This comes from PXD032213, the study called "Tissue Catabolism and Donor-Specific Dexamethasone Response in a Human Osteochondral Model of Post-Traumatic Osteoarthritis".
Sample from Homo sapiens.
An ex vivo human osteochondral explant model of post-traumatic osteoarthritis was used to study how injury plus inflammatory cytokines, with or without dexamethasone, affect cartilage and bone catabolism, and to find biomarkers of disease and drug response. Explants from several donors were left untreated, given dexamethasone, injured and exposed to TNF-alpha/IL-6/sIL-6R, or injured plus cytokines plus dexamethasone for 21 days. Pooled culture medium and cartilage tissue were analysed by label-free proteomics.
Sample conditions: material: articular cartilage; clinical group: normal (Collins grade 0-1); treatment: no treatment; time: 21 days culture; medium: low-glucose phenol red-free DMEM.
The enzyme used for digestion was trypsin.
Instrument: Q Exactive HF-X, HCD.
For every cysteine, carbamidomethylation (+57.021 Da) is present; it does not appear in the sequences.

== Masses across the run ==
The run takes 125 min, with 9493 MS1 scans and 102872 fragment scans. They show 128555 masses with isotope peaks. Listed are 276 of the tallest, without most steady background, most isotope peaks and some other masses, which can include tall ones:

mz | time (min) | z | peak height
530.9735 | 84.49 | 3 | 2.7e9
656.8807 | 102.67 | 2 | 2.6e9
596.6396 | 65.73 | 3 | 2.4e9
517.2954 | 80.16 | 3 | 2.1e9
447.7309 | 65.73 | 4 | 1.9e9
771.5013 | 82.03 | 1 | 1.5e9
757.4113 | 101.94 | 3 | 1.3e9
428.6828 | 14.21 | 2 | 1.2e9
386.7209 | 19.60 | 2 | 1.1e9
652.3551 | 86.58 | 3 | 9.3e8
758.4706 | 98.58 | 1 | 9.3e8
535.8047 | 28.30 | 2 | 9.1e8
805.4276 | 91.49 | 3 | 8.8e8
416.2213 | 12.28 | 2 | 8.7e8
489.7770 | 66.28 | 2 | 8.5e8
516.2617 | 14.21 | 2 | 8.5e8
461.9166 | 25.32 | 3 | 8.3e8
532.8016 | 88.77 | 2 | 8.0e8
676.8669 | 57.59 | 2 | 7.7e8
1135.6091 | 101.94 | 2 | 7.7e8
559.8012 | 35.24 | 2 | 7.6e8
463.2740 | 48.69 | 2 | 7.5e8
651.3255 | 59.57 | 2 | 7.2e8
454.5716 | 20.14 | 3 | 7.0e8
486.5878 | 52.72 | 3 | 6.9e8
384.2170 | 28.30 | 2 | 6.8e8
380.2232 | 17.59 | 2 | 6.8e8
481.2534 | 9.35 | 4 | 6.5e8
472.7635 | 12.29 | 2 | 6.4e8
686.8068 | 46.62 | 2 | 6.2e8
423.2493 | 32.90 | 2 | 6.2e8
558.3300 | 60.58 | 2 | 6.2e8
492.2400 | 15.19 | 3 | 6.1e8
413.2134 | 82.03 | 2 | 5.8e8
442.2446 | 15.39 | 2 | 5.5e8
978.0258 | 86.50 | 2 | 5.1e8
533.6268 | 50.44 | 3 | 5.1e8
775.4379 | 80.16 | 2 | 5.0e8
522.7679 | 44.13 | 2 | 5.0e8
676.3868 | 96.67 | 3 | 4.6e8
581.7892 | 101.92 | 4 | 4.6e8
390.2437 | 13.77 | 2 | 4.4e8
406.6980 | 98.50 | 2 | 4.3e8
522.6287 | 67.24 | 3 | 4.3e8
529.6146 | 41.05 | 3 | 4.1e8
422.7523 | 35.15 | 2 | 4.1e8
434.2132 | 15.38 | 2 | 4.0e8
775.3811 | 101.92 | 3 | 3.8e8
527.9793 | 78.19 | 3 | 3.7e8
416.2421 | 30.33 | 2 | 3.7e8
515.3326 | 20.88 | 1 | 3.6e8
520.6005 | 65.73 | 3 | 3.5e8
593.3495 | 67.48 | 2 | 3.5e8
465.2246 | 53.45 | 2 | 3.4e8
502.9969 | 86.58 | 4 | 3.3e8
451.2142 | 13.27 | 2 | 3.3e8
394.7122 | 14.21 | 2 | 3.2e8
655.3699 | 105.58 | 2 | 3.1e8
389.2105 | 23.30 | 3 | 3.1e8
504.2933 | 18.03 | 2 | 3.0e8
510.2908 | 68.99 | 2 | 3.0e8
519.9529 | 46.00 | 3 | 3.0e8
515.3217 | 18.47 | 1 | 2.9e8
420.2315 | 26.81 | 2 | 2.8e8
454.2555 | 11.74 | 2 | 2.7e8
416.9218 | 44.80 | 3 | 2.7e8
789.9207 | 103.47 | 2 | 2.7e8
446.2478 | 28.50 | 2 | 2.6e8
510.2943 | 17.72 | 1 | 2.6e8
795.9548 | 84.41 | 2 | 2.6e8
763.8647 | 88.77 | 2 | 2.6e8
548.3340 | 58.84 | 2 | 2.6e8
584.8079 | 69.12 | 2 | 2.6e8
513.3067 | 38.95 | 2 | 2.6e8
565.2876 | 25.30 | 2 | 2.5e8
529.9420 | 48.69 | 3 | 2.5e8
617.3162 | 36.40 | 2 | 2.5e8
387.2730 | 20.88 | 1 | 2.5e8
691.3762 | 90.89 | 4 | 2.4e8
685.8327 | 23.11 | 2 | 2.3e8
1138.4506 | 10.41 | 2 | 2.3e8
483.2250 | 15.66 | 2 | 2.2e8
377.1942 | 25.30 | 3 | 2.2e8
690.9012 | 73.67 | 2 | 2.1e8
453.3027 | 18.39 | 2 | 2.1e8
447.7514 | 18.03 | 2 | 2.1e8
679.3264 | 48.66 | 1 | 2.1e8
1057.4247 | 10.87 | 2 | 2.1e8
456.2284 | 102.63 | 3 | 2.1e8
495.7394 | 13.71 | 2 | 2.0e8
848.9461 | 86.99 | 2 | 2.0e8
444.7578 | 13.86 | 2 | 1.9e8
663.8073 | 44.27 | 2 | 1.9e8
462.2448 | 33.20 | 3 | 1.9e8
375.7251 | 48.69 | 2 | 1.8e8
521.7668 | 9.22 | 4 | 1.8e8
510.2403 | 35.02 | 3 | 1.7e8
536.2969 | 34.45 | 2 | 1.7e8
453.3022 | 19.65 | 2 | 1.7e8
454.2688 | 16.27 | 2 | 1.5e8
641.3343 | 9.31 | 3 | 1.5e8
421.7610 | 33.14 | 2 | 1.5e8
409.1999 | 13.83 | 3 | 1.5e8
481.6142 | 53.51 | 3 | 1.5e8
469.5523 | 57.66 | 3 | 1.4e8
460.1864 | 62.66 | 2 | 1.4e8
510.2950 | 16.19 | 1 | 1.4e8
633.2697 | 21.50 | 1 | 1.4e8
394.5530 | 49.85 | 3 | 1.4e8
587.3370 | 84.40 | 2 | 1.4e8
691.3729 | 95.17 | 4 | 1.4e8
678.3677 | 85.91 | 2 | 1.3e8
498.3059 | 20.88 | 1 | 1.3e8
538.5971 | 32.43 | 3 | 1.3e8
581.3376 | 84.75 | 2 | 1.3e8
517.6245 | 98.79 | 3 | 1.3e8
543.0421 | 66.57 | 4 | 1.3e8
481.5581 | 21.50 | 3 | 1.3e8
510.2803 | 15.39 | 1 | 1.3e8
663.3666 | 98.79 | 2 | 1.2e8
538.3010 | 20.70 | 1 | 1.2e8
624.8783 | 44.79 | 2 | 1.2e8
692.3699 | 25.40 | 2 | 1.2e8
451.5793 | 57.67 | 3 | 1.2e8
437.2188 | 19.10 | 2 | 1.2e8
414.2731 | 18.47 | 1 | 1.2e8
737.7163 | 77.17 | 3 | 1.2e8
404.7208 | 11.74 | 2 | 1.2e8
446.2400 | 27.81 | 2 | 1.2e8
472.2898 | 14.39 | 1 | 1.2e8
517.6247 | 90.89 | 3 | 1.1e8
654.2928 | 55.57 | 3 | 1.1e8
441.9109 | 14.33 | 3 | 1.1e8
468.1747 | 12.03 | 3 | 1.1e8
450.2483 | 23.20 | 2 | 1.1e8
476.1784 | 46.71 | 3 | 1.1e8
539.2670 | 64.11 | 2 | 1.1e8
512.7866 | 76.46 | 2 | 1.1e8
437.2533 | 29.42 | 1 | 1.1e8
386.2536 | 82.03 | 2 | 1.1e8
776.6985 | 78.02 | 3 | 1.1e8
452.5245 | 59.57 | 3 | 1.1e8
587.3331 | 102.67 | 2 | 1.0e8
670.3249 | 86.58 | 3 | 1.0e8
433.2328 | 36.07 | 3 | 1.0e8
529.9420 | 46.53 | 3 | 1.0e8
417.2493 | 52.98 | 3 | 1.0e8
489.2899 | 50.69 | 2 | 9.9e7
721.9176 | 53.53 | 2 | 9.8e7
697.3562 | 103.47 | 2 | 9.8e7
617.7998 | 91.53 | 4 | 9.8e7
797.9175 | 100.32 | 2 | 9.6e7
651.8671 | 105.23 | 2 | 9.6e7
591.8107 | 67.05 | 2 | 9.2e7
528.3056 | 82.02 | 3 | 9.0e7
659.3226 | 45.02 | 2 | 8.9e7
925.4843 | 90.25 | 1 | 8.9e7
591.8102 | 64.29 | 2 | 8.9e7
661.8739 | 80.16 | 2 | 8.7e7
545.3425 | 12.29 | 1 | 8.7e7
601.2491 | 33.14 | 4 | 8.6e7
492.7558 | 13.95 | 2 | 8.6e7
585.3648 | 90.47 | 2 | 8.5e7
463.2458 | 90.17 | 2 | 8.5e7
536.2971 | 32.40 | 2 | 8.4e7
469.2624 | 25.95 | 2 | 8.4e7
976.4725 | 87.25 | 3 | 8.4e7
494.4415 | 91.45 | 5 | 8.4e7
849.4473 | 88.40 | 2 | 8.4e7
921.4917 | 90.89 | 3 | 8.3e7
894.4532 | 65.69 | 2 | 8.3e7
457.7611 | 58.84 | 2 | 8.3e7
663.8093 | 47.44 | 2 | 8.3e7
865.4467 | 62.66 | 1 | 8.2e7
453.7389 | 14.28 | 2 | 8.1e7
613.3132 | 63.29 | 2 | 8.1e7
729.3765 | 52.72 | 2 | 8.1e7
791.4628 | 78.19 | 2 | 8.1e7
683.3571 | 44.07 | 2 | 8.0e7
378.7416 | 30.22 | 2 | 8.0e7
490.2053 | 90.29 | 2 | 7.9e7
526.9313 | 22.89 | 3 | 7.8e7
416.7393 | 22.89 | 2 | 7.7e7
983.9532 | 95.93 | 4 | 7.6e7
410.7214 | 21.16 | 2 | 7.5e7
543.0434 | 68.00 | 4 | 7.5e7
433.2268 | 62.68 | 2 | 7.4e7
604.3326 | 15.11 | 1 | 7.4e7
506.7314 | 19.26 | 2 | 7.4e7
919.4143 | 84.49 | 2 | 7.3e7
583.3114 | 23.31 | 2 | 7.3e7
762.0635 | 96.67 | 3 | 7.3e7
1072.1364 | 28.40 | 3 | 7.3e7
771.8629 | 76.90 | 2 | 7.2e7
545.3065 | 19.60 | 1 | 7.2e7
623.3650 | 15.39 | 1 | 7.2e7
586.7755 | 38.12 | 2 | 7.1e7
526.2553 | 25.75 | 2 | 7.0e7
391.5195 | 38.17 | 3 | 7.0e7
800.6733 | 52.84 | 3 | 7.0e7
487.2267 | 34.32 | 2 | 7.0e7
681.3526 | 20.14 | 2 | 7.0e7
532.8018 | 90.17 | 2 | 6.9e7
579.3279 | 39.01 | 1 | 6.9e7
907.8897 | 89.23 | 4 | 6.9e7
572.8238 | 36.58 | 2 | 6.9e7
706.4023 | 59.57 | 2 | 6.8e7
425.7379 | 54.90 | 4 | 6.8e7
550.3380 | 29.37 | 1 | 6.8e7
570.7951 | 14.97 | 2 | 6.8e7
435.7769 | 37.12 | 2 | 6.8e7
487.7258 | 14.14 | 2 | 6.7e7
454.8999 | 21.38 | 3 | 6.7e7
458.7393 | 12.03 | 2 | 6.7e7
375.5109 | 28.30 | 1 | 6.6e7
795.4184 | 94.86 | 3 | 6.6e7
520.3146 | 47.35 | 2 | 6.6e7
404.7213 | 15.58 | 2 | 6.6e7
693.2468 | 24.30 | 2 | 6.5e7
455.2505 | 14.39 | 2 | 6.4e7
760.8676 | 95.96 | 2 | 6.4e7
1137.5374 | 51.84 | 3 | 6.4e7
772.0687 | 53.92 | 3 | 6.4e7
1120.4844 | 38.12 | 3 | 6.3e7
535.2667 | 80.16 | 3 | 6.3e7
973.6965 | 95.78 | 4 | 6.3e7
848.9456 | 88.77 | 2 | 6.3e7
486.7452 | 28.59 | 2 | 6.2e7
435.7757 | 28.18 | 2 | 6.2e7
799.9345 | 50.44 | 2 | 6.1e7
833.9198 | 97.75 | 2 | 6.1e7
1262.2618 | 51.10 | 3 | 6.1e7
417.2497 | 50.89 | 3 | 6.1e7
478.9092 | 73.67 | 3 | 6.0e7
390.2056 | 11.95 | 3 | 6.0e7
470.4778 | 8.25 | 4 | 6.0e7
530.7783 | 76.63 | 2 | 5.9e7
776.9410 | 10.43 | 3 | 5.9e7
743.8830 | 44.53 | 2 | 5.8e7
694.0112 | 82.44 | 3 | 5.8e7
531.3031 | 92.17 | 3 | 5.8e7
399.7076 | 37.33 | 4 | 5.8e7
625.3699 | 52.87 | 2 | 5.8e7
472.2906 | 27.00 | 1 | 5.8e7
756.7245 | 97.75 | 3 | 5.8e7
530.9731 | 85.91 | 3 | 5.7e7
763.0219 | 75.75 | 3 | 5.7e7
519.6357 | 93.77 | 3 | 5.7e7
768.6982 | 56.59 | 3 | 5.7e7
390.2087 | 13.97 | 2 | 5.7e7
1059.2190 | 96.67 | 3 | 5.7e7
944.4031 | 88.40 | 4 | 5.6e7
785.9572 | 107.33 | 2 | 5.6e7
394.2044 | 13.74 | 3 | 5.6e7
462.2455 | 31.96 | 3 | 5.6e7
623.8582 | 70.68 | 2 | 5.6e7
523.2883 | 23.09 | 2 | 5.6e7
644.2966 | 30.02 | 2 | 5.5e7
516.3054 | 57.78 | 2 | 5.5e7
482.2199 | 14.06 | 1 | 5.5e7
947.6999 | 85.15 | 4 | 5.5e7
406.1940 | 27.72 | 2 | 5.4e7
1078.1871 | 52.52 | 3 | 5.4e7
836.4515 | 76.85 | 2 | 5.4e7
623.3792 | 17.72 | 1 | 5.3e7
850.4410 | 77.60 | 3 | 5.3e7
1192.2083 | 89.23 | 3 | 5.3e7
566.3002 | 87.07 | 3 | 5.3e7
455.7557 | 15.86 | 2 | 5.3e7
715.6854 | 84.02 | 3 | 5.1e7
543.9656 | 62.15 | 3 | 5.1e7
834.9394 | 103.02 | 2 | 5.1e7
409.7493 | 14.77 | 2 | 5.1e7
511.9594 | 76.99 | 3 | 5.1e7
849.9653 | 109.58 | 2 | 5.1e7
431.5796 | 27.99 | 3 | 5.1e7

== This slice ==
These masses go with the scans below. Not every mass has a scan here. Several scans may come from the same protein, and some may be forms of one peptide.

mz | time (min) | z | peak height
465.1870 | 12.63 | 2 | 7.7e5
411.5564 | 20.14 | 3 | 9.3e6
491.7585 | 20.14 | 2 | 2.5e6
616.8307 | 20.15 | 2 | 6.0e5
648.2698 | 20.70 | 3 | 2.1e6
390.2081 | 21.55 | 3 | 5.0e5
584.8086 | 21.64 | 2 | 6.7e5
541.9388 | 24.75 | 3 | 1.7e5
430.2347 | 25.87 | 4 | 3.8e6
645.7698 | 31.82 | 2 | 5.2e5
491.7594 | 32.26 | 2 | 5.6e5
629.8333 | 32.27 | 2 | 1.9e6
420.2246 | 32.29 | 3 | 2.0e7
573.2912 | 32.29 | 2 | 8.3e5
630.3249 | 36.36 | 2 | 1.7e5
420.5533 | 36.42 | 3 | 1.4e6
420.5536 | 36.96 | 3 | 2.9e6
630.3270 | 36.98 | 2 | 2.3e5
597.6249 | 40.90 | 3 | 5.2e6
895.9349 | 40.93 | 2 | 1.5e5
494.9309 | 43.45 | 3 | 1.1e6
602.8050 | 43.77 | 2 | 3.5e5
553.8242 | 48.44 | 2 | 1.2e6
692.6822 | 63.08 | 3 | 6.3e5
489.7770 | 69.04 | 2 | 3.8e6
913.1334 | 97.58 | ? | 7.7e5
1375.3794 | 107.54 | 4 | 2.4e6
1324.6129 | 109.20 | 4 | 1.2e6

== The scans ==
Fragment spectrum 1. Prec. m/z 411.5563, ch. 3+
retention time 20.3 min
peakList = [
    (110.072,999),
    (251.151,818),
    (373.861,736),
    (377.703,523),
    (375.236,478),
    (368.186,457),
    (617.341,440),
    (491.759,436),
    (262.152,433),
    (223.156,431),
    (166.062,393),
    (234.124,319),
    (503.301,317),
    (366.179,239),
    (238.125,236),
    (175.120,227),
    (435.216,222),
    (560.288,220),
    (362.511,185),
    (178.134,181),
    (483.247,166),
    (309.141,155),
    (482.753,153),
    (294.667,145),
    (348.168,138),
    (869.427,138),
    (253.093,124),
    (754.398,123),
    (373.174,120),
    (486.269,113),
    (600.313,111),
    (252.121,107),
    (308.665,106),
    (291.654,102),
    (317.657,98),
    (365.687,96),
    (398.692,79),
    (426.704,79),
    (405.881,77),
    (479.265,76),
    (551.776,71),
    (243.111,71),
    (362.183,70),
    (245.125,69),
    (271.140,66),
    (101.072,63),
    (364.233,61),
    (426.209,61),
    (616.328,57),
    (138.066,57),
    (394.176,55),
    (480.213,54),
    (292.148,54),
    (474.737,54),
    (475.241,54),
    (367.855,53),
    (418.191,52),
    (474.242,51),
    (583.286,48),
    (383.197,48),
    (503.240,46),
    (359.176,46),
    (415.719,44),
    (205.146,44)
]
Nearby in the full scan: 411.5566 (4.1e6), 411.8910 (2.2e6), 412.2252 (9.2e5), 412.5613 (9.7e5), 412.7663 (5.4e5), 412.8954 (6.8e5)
Ion assignments: 175.120 y(1)+, 262.152 y(2)+, 375.236 y(3)+, 617.341 y(5)+, 754.398 y(6)+, 377.703 y(6)++, 869.427 y(7)+, 435.216 y(7)++, 491.759 y(8)++, 560.288 y(9)++, 373.861 y(9)+++, 251.151 b(2)+, 364.233 b(3)+, 479.265 b(4)+, 616.328 b(5)+, 308.665 b(5)++, 365.687 b(6)++, 245.125 y(2)-NH3+, 486.269 y(4)-NH3+, 600.313 y(5)-NH3+, 426.209 y(7)-H2O++, 426.704 y(7)-NH3++, 482.753 y(8)-H2O++, 483.247 y(8)-NH3++, 551.776 y(9)-NH3++, 223.156 a(2)+, 405.881 p-NH3+++, 243.111 int. NQ, 253.093 int. DH, 366.179 int. HLD, 503.240 int. HLDH, 101.072 immonium Q, 110.072 immonium H
Best match: LHLDHNQISR
How sure: 0.99

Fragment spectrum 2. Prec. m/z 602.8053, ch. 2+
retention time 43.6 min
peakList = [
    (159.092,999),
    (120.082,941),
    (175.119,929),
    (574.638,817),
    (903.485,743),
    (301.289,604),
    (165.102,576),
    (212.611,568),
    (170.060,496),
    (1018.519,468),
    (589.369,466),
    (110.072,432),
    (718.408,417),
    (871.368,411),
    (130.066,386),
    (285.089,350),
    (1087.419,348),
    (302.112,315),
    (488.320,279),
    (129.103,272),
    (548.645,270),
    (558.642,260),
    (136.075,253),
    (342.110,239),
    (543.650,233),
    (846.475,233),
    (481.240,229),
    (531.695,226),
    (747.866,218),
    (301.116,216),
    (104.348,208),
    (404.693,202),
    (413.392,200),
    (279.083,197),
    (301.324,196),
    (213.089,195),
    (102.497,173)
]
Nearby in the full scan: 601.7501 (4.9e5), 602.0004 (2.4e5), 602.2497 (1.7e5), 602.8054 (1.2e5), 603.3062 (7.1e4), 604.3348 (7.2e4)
Ion assignments: 175.119 y(1)+, 488.320 y(4)+, 589.369 y(5)+, 718.408 y(6)+, 846.475 y(7)+, 903.485 y(8)+, 1018.519 y(9)+, 302.112 b(2)+, 301.116 int. DGQ, 159.092 immonium W
Best match: WDGQETTLVR
How sure: 0.99

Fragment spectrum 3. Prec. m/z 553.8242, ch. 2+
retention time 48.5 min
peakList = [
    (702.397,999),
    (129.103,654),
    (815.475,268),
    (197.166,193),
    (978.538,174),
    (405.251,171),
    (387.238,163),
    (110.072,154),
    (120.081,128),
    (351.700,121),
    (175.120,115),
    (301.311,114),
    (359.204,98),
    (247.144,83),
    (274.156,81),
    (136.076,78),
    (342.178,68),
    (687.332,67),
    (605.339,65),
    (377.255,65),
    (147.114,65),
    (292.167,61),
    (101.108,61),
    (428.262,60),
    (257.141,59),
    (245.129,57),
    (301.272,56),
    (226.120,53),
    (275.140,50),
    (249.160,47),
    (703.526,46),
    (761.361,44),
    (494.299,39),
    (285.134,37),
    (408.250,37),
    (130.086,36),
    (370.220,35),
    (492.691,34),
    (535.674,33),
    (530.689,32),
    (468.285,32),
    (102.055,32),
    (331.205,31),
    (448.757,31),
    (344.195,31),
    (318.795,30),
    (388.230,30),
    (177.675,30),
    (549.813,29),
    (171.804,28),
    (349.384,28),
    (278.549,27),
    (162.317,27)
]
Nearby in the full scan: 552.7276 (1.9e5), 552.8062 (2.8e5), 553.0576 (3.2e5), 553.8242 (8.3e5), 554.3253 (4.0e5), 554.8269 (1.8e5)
Ion assignments: 175.120 y(1)+, 359.204 y(3)+, 605.339 y(5)+, 702.397 y(6)+, 351.700 y(6)++, 815.475 y(7)+, 408.250 y(7)++, 978.538 y(8)+, 292.167 b(2)+, 405.251 b(3)+, 245.129 y(2)-NH3+, 342.178 y(3)-NH3+, 274.156 b(2)-H2O+, 275.140 b(2)-NH3+, 387.238 b(3)-H2O+, 388.230 b(3)-NH3+, 101.108 a(1)+, 377.255 a(3)+, 247.144 int. FV, 344.195 int. PFV, 120.081 immonium F, 136.076 immonium Y
Best match: KYLPFVPSR
How sure: 0.99

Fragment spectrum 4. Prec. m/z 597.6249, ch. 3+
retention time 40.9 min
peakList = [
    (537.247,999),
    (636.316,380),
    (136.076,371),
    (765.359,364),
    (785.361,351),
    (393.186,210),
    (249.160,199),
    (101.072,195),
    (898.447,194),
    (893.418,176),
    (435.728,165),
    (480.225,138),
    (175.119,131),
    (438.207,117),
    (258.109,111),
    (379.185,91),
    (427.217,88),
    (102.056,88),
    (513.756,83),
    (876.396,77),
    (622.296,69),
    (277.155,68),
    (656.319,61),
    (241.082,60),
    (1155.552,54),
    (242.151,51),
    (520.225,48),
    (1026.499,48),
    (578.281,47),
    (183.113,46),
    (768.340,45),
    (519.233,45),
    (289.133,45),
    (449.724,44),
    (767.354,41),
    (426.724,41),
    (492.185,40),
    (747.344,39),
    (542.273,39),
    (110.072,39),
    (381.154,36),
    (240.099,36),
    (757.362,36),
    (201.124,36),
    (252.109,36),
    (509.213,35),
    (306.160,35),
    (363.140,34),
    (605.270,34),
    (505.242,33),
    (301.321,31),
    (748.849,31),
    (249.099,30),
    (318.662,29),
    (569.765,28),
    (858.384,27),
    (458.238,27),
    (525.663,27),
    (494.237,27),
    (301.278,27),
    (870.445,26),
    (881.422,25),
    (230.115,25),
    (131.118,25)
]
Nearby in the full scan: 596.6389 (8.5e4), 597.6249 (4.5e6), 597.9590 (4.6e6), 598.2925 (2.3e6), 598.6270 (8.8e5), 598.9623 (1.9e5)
Ion assignments: 175.119 y(1)+, 306.160 y(2)+, 480.225 y(4)+, 537.247 y(5)+, 636.316 y(6)+, 318.662 y(6)++, 765.359 y(7)+, 893.418 y(8)+, 277.155 b(2)+, 542.273 b(4)+, 656.319 b(5)+, 785.361 b(6)+, 898.447 b(7)+, 449.724 b(7)++, 1026.499 b(8)+, 513.756 b(8)++, 1155.552 b(9)+, 578.281 b(9)++, 289.133 y(2)-NH3+, 519.233 y(5)-H2O+, 520.225 y(5)-NH3+, 747.344 y(7)-H2O+, 876.396 y(8)-NH3+, 438.207 y(8)-H2O++, 748.849 y(13)-H2O++, 767.354 b(6)-H2O+, 768.340 b(6)-NH3+, 881.422 b(7)-NH3+, 505.242 b(8)-NH3++, 569.765 b(9)-NH3++, 249.160 a(2)+, 757.362 a(6)+, 870.445 a(7)+, 230.115 int. QE-CO, 240.099 int. QE-H2O, 242.151 int. LQ, 252.109 int. HN, 258.109 int. QE, 363.140 int. HNE-H2O, 381.154 int. HNE, 494.237 int. HNEI, 509.213 int. QHNE, 101.072 immonium Q, 102.056 immonium E, 110.072 immonium H, 136.076 immonium Y
Best match: YLQHNEIQEVGSSMR
How sure: 0.99

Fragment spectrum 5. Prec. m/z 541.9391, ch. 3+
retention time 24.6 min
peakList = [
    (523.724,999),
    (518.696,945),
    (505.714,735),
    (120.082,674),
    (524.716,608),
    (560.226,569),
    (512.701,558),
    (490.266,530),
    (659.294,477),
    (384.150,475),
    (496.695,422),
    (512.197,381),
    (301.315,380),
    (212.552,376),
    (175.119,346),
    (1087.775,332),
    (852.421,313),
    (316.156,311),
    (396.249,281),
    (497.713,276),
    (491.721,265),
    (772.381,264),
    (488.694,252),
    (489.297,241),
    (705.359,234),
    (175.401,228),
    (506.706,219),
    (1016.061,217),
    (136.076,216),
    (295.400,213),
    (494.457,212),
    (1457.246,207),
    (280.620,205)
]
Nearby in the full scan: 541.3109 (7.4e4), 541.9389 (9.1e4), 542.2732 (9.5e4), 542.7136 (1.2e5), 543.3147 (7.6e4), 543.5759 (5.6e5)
Ion assignments: 490.266 y(5)+, 705.359 y(7)+, 852.421 y(8)+, 560.226 b(4)+, 280.620 b(4)++, 659.294 b(5)+, 772.381 b(6)+, 120.082 immonium F
Best match: RENCVLFSQSAQGK
How sure: 0.90

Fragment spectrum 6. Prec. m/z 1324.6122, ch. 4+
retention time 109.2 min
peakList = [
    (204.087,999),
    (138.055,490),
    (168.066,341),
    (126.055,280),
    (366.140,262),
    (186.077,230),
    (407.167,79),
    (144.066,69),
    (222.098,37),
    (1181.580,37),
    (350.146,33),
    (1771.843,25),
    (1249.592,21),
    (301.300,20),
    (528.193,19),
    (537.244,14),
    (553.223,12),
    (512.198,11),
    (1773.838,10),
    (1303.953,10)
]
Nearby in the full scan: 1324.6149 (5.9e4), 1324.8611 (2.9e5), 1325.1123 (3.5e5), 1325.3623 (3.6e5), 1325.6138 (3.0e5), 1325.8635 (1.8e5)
Ion assignments: none
Best match: none found

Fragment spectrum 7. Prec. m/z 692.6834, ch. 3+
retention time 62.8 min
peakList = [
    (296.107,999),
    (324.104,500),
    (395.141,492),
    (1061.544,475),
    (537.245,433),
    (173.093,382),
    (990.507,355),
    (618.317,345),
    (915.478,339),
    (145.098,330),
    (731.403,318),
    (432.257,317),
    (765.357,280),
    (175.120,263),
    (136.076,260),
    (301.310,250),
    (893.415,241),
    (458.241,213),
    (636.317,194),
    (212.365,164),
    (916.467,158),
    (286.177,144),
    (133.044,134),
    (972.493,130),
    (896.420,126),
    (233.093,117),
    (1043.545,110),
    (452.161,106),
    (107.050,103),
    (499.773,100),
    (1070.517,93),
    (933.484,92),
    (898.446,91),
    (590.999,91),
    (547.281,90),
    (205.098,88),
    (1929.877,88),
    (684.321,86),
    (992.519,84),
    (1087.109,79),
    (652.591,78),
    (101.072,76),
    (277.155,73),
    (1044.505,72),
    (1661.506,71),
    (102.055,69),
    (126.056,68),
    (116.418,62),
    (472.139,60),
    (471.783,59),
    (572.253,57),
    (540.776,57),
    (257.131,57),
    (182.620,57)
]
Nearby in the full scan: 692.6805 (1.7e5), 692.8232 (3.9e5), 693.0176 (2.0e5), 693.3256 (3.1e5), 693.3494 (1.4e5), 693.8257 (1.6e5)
Compared with scan 4, the neutral mass is about 285.18 Da heavier. Shared peaks include scan 4's y(1)+, y(5)+, y(6)+, y(7)+ and y(8)+. Shifted by that mass: scan 4's b(6)+ to 1070.517 (b(9)+ here).
Ion assignments: 175.120 y(1)+, 537.245 y(5)+, 636.317 y(6)+, 765.357 y(7)+, 893.415 y(8)+, 173.093 b(2)+, 286.177 b(3)+, 1070.517 b(9)+, 145.098 a(2)+, 101.072 immonium Q, 102.055 immonium E, 136.076 immonium Y
Best match: TALYLQHNEIQEVGSSMR
How sure: 0.90

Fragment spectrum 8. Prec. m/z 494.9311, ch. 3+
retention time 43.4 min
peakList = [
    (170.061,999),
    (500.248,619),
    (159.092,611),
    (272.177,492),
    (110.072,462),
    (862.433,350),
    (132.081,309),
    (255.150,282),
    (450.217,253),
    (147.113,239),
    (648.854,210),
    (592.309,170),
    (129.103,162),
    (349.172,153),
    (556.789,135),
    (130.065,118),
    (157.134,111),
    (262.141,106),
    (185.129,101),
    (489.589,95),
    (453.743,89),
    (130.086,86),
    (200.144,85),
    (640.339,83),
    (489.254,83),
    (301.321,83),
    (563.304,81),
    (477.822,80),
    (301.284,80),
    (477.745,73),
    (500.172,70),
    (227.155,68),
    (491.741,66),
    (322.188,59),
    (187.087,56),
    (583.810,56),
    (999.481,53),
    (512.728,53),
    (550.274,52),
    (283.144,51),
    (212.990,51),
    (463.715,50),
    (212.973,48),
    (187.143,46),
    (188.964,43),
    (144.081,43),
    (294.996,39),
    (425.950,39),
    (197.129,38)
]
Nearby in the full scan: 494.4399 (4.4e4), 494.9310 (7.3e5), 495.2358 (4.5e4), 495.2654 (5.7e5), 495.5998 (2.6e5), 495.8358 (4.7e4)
Ion assignments: 147.113 y(1)+, 262.141 y(2)+, 349.172 y(3)+, 450.217 y(4)+, 563.304 y(5)+, 862.433 y(8)+, 999.481 y(9)+, 500.248 y(9)++, 556.789 y(10)++, 592.309 y(11)++, 648.854 y(12)++, 129.103 y(1)-H2O+, 130.086 y(1)-NH3+, 491.741 y(9)-NH3++, 640.339 y(12)-NH3++, 272.177 a(2)+, 489.254 p-NH3+++, 157.134 int. IA-CO, 185.129 int. IA, 322.188 int. ALH, 110.072 immonium H, 159.092 immonium W, 489.589 p-NH3+++ isotope
Best match: WIALHGNQITSDK
How sure: 0.99

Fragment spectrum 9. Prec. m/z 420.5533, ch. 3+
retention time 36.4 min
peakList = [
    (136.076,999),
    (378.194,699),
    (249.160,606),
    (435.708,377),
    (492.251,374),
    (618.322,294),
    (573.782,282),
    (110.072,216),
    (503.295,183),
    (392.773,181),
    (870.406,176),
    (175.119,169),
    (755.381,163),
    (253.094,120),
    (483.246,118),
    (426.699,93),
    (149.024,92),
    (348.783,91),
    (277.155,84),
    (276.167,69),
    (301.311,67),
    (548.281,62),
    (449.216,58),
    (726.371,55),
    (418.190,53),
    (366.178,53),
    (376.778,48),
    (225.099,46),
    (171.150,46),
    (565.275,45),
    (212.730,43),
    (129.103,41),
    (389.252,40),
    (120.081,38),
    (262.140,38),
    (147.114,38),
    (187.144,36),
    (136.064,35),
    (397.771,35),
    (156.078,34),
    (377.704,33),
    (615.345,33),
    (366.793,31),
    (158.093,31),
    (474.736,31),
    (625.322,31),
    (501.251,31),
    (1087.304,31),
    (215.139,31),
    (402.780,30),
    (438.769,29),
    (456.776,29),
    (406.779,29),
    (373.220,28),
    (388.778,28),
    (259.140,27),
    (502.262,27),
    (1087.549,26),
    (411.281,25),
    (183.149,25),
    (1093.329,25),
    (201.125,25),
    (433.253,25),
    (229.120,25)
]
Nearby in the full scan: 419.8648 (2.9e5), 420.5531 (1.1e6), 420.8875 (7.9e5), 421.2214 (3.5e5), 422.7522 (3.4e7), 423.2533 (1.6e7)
Ion assignments: 175.119 y(1)+, 276.167 y(2)+, 389.252 y(3)+, 503.295 y(4)+, 618.322 y(5)+, 755.381 y(6)+, 378.194 y(6)++, 870.406 y(7)+, 435.708 y(7)++, 492.251 y(8)++, 573.782 y(9)++, 277.155 b(2)+, 158.093 y(1)-NH3+, 426.699 y(7)-H2O++, 483.246 y(8)-H2O++, 249.160 a(2)+, 187.144 int. LT-CO, 201.125 int. LD-CO, 215.139 int. LT, 225.099 int. DH-CO, 229.120 int. LD, 253.094 int. DH, 366.178 int. LDH, 110.072 immonium H, 136.076 immonium Y
Best match: LYLDHN(+0.98)NLTR
How sure: 0.98

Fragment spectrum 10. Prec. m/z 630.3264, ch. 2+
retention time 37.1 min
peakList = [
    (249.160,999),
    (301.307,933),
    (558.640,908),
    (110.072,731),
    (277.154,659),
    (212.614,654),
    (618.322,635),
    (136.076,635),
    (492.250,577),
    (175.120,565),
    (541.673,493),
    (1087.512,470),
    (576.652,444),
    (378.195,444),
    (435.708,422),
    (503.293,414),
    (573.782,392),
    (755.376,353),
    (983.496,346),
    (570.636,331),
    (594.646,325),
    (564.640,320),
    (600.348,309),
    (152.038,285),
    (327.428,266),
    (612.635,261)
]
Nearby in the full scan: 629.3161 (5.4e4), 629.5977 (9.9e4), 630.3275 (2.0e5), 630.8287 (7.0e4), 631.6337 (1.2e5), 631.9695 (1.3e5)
The same neutral mass as scan 9, in a different charge state. The peaks in common include scan 9's y(1)+, y(4)+, y(5)+, y(6)+, y(6)++, y(7)++, y(8)++ and y(9)++.
Ion assignments: 175.120 y(1)+, 503.293 y(4)+, 618.322 y(5)+, 755.376 y(6)+, 378.195 y(6)++, 435.708 y(7)++, 983.496 y(8)+, 492.250 y(8)++, 573.782 y(9)++, 277.154 b(2)+, 249.160 a(2)+, 110.072 immonium H, 136.076 immonium Y
Best match: LYLDHN(+0.98)NLTR
How sure: 0.95

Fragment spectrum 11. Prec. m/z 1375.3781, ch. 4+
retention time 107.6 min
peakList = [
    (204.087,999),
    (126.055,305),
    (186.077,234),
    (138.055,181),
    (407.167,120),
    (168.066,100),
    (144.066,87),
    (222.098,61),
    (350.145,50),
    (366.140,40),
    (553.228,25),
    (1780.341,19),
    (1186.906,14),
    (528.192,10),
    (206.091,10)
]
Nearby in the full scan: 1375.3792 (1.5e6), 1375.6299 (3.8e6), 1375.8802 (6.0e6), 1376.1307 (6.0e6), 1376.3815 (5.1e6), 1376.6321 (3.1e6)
Ion assignments: none
Best match: unassigned

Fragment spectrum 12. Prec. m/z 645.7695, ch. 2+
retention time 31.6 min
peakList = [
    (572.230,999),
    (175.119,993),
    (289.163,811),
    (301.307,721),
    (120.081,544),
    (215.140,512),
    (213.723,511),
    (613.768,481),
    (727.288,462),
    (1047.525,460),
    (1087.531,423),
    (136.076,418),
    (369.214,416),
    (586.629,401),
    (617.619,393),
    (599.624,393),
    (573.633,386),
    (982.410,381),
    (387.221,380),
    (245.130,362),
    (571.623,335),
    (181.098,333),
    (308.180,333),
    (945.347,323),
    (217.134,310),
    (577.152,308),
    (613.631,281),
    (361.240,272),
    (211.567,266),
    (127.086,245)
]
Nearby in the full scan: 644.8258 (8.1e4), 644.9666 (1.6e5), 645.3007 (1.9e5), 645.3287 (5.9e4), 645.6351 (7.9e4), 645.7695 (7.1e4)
Ion assignments: 175.119 y(1)+, 289.163 y(2)+, 727.288 y(5)+, 945.347 y(7)+, 572.230 y(9)++, 245.130 b(2)+, 982.410 y(8)-CH4SO+, 217.134 a(2)+, 613.768 p-CH4SO++, 120.081 immonium F, 136.076 immonium Y
Best match: FPTAM(+15.99)YCDNR
How sure: 0.99

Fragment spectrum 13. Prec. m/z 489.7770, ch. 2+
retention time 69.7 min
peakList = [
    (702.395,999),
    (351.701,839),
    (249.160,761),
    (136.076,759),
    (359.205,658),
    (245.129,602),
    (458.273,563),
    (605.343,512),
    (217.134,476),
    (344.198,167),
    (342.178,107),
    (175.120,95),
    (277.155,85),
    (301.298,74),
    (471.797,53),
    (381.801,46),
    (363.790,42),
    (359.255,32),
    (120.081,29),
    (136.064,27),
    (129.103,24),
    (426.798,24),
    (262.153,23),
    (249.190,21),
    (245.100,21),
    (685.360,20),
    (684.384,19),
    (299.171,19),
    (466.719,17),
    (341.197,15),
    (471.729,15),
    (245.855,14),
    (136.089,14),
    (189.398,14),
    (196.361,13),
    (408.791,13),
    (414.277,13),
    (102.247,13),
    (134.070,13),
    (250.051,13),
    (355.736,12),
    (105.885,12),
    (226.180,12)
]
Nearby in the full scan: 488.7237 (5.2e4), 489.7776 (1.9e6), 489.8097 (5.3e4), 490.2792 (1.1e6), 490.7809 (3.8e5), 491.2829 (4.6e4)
Relative to scan 3, this peptide measures about 128.09 Da lighter. The peaks in common include scan 3's y(1)+, y(3)+, y(5)+, y(6)+ and y(6)++. Shifted by that mass: scan 3's b(3)+ to 277.155 (b(2)+ here).
Ion assignments: 175.120 y(1)+, 262.153 y(2)+, 359.205 y(3)+, 458.273 y(4)+, 605.343 y(5)+, 702.395 y(6)+, 351.701 y(6)++, 277.155 b(2)+, 341.197 y(3)-H2O+, 342.178 y(3)-NH3+, 684.384 y(6)-H2O+, 249.160 a(2)+, 217.134 int. PF-CO, 245.129 int. PF, 344.198 int. PFV, 120.081 immonium F, 136.076 immonium Y
Best match: YLPFVPSR
How sure: 0.99

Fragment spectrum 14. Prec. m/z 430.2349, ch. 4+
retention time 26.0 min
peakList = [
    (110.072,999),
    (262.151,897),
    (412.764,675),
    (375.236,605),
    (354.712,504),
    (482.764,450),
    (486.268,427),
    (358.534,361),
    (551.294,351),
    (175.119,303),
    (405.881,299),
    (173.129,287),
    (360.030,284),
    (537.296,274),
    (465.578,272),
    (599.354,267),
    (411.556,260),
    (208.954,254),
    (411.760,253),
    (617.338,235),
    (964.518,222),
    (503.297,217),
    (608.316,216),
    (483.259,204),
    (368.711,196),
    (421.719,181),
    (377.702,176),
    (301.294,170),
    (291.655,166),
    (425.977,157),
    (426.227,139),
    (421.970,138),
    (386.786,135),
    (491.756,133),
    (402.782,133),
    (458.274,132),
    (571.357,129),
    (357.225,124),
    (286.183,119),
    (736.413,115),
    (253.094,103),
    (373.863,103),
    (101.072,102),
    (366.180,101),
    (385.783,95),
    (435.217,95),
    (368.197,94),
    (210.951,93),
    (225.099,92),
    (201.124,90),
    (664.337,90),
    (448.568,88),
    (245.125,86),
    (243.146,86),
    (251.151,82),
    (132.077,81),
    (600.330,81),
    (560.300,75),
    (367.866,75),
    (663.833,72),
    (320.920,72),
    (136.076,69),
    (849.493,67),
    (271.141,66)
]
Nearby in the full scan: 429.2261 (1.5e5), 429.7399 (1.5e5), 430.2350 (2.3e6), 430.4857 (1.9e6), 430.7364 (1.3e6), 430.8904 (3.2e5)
Compared with scan 1, this peptide measures about 485.26 Da heavier. Shared peaks include scan 1's y(1)+, y(2)+, y(3)+, y(5)+, y(6)++, y(7)++, y(8)++ and y(9)+++. Shifted by that mass, divided by the ion's charge: that scan's b(2)+ to 736.413 (b(6)+ here), b(3)+ to 849.493 (b(7)+ here), b(4)+ to 964.518 (b(8)+ here), b(5)++ to 551.294 (b(9)++ here), b(6)++ to 608.316 (b(10)++ here).
Ion assignments: 175.119 y(1)+, 262.151 y(2)+, 375.236 y(3)+, 503.297 y(4)+, 617.338 y(5)+, 377.702 y(6)++, 435.217 y(7)++, 491.756 y(8)++, 373.863 y(9)+++, 411.556 y(10)+++, 201.124 b(2)+, 357.225 b(3)+, 486.268 b(4)+, 599.354 b(5)+, 736.413 b(6)+, 368.711 b(6)++, 849.493 b(7)+, 964.518 b(8)+, 482.764 b(8)++, 551.294 b(9)++, 367.866 b(9)+++, 608.316 b(10)++, 405.881 b(10)+++, 448.568 b(11)+++, 245.125 y(2)-NH3+, 243.146 y(4)-H2O++, 663.833 b(11)-NH3++, 173.129 a(2)+, 458.274 a(4)+, 571.357 a(5)+, 425.977 p-NH3++++, 225.099 int. DH-CO, 251.151 int. LH, 253.094 int. DH, 366.180 int. HLD, 101.072 immonium Q, 110.072 immonium H, 426.227 p-NH3++++ isotope, 664.337 b(11)-NH3++ isotope
Best match: SLRELHLDHNQISR
How sure: 0.99

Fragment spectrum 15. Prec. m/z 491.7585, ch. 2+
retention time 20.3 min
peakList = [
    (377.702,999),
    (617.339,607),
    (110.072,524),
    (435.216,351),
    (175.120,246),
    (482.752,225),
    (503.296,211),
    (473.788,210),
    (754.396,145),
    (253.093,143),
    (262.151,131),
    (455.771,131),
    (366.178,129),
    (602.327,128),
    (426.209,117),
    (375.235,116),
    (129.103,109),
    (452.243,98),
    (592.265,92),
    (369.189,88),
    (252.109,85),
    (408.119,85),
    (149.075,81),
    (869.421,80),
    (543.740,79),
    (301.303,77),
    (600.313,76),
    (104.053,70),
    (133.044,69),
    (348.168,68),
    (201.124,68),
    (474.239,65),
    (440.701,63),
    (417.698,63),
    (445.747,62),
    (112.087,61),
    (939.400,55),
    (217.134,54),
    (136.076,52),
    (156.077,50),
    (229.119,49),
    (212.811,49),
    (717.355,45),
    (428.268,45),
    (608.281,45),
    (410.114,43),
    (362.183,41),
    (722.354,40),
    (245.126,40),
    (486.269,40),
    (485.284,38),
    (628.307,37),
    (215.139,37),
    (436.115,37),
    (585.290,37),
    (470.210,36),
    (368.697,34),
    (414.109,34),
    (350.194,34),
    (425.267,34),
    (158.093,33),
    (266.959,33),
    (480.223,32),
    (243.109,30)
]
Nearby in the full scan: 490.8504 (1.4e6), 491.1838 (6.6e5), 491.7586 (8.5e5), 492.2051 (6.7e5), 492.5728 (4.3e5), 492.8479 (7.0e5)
Compared with scan 1, the neutral mass is about 250.14 Da lighter. The two peak together, so the shorter may have broken off the longer in the ion source. Shared peaks include scan 1's y(1)+, y(2)+, y(3)+, y(5)+, y(6)+, y(6)++, y(7)+ and y(7)++. Moved by the same mass: scan 1's b(4)+ to 229.119 (b(2)+ here), b(5)+ to 366.178 (b(3)+ here).
Ion assignments: 175.120 y(1)+, 262.151 y(2)+, 375.235 y(3)+, 503.296 y(4)+, 617.339 y(5)+, 754.396 y(6)+, 377.702 y(6)++, 869.421 y(7)+, 435.216 y(7)++, 229.119 b(2)+, 366.178 b(3)+, 480.223 b(4)+, 608.281 b(5)+, 158.093 y(1)-NH3+, 245.126 y(2)-NH3+, 485.284 y(4)-H2O+, 486.269 y(4)-NH3+, 600.313 y(5)-NH3+, 368.697 y(6)-H2O++, 369.189 y(6)-NH3++, 426.209 y(7)-H2O++, 348.168 b(3)-H2O+, 201.124 a(2)+, 482.752 p-H2O++, 243.109 int. NQ, 252.109 int. HN, 253.093 int. DH, 110.072 immonium H, 112.087 immonium R-NH3
Best match: LDHNQISR
How sure: 0.99

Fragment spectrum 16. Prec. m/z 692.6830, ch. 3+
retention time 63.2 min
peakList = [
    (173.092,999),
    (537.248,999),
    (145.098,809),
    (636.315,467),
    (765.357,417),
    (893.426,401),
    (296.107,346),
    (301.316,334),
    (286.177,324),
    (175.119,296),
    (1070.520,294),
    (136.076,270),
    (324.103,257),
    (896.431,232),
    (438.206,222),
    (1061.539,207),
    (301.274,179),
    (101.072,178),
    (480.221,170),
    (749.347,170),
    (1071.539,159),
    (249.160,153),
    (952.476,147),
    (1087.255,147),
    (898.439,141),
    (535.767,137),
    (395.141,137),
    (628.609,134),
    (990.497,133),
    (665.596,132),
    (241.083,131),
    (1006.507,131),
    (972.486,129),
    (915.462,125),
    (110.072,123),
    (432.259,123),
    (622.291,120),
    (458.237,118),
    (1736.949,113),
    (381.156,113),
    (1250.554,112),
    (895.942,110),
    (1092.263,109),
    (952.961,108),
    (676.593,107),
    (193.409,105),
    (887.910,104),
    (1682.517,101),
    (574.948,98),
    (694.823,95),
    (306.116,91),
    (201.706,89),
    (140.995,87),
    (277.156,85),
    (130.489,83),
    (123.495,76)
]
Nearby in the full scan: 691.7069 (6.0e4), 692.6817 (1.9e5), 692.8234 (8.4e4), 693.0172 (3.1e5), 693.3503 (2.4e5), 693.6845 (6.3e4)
Same precursor as scan 7 and at about the same time. Recurring here: scan 7's b(2)+, b(3)+, b(9)+, y(1)+, y(5)+, y(6)+, y(7)+ and y(8)+.
Ion assignments: 175.119 y(1)+, 480.221 y(4)+, 537.248 y(5)+, 636.315 y(6)+, 765.357 y(7)+, 893.426 y(8)+, 1006.507 y(9)+, 895.942 y(15)++, 952.476 y(16)++, 173.092 b(2)+, 286.177 b(3)+, 1070.520 b(9)+, 535.767 b(9)++, 438.206 y(8)-H2O++, 749.347 y(13)-NH3++, 145.098 a(2)+, 249.160 int. LY-CO, 277.156 int. LY, 381.156 int. HNE, 101.072 immonium Q, 110.072 immonium H, 136.076 immonium Y
Best match: TALYLQHNEIQEVGSSMR
How sure: 0.99

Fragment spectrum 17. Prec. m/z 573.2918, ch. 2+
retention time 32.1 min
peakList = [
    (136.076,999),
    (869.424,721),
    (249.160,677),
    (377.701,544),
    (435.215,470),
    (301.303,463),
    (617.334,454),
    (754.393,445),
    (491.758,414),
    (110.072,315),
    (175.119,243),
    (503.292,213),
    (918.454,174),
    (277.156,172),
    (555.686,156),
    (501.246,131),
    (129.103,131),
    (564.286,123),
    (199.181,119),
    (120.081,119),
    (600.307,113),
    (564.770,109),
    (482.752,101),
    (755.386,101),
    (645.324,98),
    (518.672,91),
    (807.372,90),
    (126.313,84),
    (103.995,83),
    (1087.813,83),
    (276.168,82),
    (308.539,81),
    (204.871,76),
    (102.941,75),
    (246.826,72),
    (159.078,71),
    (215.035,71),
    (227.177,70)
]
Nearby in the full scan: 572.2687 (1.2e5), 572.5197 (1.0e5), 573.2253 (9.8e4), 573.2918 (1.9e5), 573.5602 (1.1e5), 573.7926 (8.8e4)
Relative to scan 9, this peptide measures about 114.07 Da lighter. Recurring here: that scan's y(1)+, y(2)+ and y(4)+. Moved by the same mass, divided by the ion's charge: scan 9's y(8)++ to 435.215 (y(7)++ here).
Ion assignments: 175.119 y(1)+, 276.168 y(2)+, 503.292 y(4)+, 617.334 y(5)+, 754.393 y(6)+, 377.701 y(6)++, 869.424 y(7)+, 435.215 y(7)++, 491.758 y(8)++, 277.156 b(2)+, 600.307 y(5)-NH3+, 482.752 y(8)-H2O++, 249.160 a(2)+, 564.286 p-H2O++, 564.770 p-NH3++, 110.072 immonium H, 136.076 immonium Y
Best match: YLDHNNLTR
How sure: 0.99

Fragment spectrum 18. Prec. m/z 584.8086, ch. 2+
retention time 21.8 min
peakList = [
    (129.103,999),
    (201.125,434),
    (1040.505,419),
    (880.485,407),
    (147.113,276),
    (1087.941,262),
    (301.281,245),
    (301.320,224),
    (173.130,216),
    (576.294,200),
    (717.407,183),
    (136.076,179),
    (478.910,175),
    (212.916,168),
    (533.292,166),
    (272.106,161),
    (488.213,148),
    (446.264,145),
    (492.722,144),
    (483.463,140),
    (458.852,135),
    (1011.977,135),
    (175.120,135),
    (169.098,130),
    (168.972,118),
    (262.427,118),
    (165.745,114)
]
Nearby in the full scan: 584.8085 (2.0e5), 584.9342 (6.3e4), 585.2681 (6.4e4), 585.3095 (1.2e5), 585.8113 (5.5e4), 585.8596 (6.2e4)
Ion assignments: 147.113 y(1)+, 446.264 y(4)+, 533.292 y(5)+, 717.407 y(7)+, 880.485 y(8)+, 1040.505 y(9)+, 129.103 y(1)-H2O+, 272.106 b(2)-NH3+, 576.294 p-NH3++, 136.076 immonium Y
Best match: KCYLASEGLK
How sure: 0.99

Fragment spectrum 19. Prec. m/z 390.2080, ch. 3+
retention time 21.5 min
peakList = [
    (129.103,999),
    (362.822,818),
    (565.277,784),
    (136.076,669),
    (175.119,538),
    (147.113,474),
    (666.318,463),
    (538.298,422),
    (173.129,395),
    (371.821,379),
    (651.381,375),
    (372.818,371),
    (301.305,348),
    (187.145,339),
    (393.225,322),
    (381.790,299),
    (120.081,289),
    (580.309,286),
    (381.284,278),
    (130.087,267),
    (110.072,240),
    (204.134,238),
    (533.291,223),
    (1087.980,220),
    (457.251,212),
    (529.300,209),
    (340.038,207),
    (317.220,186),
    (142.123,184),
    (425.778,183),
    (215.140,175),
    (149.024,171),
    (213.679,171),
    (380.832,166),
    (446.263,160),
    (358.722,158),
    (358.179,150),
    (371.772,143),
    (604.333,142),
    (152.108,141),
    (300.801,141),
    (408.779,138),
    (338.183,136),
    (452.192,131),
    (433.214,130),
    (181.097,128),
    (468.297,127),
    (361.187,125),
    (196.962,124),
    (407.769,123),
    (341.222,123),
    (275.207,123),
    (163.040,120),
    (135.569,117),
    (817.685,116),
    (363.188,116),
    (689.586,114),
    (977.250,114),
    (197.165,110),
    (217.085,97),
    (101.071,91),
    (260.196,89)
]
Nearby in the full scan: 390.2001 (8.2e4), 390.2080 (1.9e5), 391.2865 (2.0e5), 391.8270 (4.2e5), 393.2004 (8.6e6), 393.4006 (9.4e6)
Same neutral mass as scan 18, in a different charge state and at about the same time. The peaks in common include scan 18's y(1)+, y(4)+ and y(5)+.
Ion assignments: 147.113 y(1)+, 260.196 y(2)+, 317.220 y(3)+, 446.263 y(4)+, 533.291 y(5)+, 604.333 y(6)+, 452.192 b(3)+, 565.277 b(4)+, 129.103 y(1)-H2O+, 130.087 y(1)-NH3+, 136.076 immonium Y
Best match: KCYLASEGLK
How sure: 0.99

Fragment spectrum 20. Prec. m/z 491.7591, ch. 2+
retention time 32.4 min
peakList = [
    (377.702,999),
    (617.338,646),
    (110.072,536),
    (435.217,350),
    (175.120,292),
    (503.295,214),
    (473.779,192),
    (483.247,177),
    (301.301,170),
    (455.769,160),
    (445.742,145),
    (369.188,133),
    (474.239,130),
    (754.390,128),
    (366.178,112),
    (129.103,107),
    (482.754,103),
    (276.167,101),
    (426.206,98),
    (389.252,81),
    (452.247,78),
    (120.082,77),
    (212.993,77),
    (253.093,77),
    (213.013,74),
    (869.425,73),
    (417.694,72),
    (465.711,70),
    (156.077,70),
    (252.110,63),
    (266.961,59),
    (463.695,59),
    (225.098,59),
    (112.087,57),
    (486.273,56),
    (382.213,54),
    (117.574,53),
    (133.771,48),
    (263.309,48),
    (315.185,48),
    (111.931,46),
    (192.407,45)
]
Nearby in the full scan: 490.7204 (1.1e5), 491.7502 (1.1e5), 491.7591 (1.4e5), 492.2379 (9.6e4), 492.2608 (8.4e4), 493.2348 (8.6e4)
Against scan 17, the neutral mass is about 163.07 Da lighter. The two peak together, so the shorter may have broken off the longer in the ion source. Recurring here: scan 17's y(1)+, y(2)+, y(4)+, y(5)+, y(6)++, y(7)+ and y(7)++.
Ion assignments: 175.120 y(1)+, 276.167 y(2)+, 389.252 y(3)+, 503.295 y(4)+, 617.338 y(5)+, 377.702 y(6)++, 869.425 y(7)+, 435.217 y(7)++, 366.178 b(3)+, 486.273 y(4)-NH3+, 369.188 y(6)-NH3++, 482.754 p-H2O++, 483.247 p-NH3++, 225.098 int. DH-CO, 252.110 int. HN, 253.093 int. DH, 110.072 immonium H, 112.087 immonium R-NH3
Best match: LDHNNLTR
How sure: 0.99

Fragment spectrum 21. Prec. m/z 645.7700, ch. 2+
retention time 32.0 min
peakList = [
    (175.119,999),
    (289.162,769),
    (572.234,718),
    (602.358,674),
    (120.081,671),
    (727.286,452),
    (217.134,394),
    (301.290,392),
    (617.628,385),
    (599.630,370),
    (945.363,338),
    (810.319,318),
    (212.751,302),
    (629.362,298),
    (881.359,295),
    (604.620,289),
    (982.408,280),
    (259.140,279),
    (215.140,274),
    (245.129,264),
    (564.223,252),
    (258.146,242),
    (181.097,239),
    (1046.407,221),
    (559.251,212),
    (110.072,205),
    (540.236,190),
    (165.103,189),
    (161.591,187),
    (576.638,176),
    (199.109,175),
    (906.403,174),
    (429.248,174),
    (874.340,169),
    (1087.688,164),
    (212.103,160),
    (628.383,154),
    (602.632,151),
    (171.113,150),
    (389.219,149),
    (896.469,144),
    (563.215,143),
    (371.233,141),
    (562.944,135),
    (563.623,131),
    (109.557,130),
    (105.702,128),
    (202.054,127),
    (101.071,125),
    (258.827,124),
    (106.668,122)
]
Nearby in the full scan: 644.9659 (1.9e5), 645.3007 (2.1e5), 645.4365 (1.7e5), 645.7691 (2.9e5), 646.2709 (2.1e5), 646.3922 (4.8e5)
Same precursor as scan 12 and at about the same time. The peaks in common include scan 12's b(2)+, y(1)+, y(2)+, y(5)+, y(7)+ and y(9)++.
Ion assignments: 175.119 y(1)+, 289.162 y(2)+, 564.223 y(4)+, 727.286 y(5)+, 945.363 y(7)+, 1046.407 y(8)+, 572.234 y(9)++, 245.129 b(2)+, 810.319 y(6)-CH4SO+, 881.359 y(7)-CH4SO+, 982.408 y(8)-CH4SO+, 540.236 y(9)-CH4SO++, 217.134 a(2)+, 120.081 immonium F
Best match: FPTAM(+15.99)YCDNR
How sure: 0.99

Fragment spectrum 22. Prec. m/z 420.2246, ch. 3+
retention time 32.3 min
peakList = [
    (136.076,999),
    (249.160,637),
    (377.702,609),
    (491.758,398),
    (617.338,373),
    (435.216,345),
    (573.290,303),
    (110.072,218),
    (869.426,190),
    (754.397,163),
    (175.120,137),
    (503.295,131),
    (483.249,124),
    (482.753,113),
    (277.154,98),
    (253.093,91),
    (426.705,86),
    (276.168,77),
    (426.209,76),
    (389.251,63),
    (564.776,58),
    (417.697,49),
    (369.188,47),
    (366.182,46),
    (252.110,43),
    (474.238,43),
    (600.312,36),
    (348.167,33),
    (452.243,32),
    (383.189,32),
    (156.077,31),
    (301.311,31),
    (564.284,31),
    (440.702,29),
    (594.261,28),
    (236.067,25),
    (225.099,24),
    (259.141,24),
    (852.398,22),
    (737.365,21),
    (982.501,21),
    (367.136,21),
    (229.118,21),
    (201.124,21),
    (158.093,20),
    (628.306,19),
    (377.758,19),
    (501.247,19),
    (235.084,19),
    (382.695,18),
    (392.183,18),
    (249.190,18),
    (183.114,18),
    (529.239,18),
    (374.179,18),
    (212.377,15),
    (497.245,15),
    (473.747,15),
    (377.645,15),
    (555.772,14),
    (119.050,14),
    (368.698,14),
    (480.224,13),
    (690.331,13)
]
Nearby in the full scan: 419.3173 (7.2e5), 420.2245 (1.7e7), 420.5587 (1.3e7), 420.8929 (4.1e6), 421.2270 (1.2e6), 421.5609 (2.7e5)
Against scan 9, this peptide measures about 0.99 Da lighter. The peaks in common include scan 9's b(2)+, y(1)+, y(2)+, y(3)+ and y(4)+. Moved by the same mass, divided by the ion's charge: that scan's y(5)+ to 617.338, y(6)+ to 754.397, y(6)++ to 377.702, y(7)+ to 869.426, y(7)++ to 435.216.
Ion assignments: 175.120 y(1)+, 276.168 y(2)+, 389.251 y(3)+, 503.295 y(4)+, 617.338 y(5)+, 754.397 y(6)+, 377.702 y(6)++, 869.426 y(7)+, 435.216 y(7)++, 982.501 y(8)+, 491.758 y(8)++, 573.290 y(9)++, 277.154 b(2)+, 158.093 y(1)-NH3+, 600.312 y(5)-NH3+, 737.365 y(6)-NH3+, 368.698 y(6)-H2O++, 369.188 y(6)-NH3++, 426.209 y(7)-H2O++, 482.753 y(8)-H2O++, 564.284 y(9)-H2O++, 564.776 y(9)-NH3++, 852.398 b(7)-H2O+, 426.705 b(7)-H2O++, 483.249 b(8)-H2O++, 249.160 a(2)+, 201.124 int. LD-CO, 225.099 int. DH-CO, 229.118 int. LD, 252.110 int. HN, 253.093 int. DH, 367.136 int. DHN, 392.183 int. YLD, 480.224 int. LDHN, 529.239 int. YLDH, 110.072 immonium H, 136.076 immonium Y
Best match: LYLDHNNLTR
How sure: 0.99

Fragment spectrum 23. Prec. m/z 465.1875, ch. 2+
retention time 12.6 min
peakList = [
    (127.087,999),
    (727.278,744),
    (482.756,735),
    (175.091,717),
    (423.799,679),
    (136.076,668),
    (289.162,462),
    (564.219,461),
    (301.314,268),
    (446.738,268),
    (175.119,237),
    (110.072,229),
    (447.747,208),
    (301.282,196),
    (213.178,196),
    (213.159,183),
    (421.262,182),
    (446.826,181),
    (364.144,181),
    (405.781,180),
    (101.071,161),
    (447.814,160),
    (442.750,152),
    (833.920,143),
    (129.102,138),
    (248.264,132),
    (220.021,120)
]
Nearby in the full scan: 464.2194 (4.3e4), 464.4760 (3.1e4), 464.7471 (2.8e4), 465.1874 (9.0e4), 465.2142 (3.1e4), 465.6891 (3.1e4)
Relative to scan 12, this peptide measures about 361.16 Da lighter. The peaks in common include that scan's y(1)+, y(2)+ and y(5)+.
Ion assignments: 175.119 y(1)+, 289.162 y(2)+, 564.219 y(4)+, 727.278 y(5)+, 364.144 y(5)++, 175.091 a(2)+, 136.076 immonium Y
Best match: AMYCDNR
How sure: 0.95

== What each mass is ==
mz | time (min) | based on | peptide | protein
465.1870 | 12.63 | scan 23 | AMYCDNR | FMOD
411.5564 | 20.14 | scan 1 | LHLDHNQISR | FMOD
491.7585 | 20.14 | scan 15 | LDHNQISR | FMOD
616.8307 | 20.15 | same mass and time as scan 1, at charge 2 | LHLDHNQISR | FMOD
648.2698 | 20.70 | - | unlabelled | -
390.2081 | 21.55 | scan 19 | KCYLASEGLK | CLEC3A
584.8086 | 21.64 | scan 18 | KCYLASEGLK | CLEC3A
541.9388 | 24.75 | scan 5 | RENCVLFSQSAQGK | CLEC3A
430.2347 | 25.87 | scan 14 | SLRELHLDHNQISR | FMOD
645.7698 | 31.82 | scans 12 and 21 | FPTAM(+15.99)YCDNR | FMOD
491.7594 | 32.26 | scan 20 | LDHNNLTR | FMOD
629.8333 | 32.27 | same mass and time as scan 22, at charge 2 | LYLDHNNLTR | FMOD
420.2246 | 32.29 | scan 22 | LYLDHNNLTR | FMOD
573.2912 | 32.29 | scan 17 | YLDHNNLTR | FMOD
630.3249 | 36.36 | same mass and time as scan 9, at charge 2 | LYLDHN(+0.98)NLTR | FMOD
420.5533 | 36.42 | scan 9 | LYLDHN(+0.98)NLTR | FMOD
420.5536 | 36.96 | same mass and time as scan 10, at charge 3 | LYLDHN(+0.98)NLTR | FMOD
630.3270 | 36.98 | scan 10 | LYLDHN(+0.98)NLTR | FMOD
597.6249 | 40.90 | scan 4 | YLQHNEIQEVGSSMR | FMOD
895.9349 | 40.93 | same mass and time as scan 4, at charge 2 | YLQHNEIQEVGSSMR | FMOD
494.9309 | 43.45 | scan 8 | WIALHGNQITSDK | FMOD
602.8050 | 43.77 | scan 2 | WDGQETTLVR | FABP3
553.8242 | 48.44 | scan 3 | KYLPFVPSR | FMOD
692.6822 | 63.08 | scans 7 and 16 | TALYLQHNEIQEVGSSMR | FMOD
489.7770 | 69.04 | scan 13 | YLPFVPSR | FMOD
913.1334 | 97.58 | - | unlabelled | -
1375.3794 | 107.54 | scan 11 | unlabelled | -
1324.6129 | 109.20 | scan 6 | unlabelled | -

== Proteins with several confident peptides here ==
- Scans 1, 3, 4, 7, 8, 9, 10, 12, 13, 14, 15, 16, 17, 20, 21, 22 and 23: 13 peptides of Fibromodulin (FMOD, Q06828). These scans cover residues 86-95, 98-106, 133-145, 160-169, 177-190 and 203-220 of its 376 residues.
- Scans 5, 18 and 19: 2 peptides of C-type lectin domain family 3 member A (CLEC3A, O75596). These scans cover residues 77-86 and 164-177 of its 197 residues.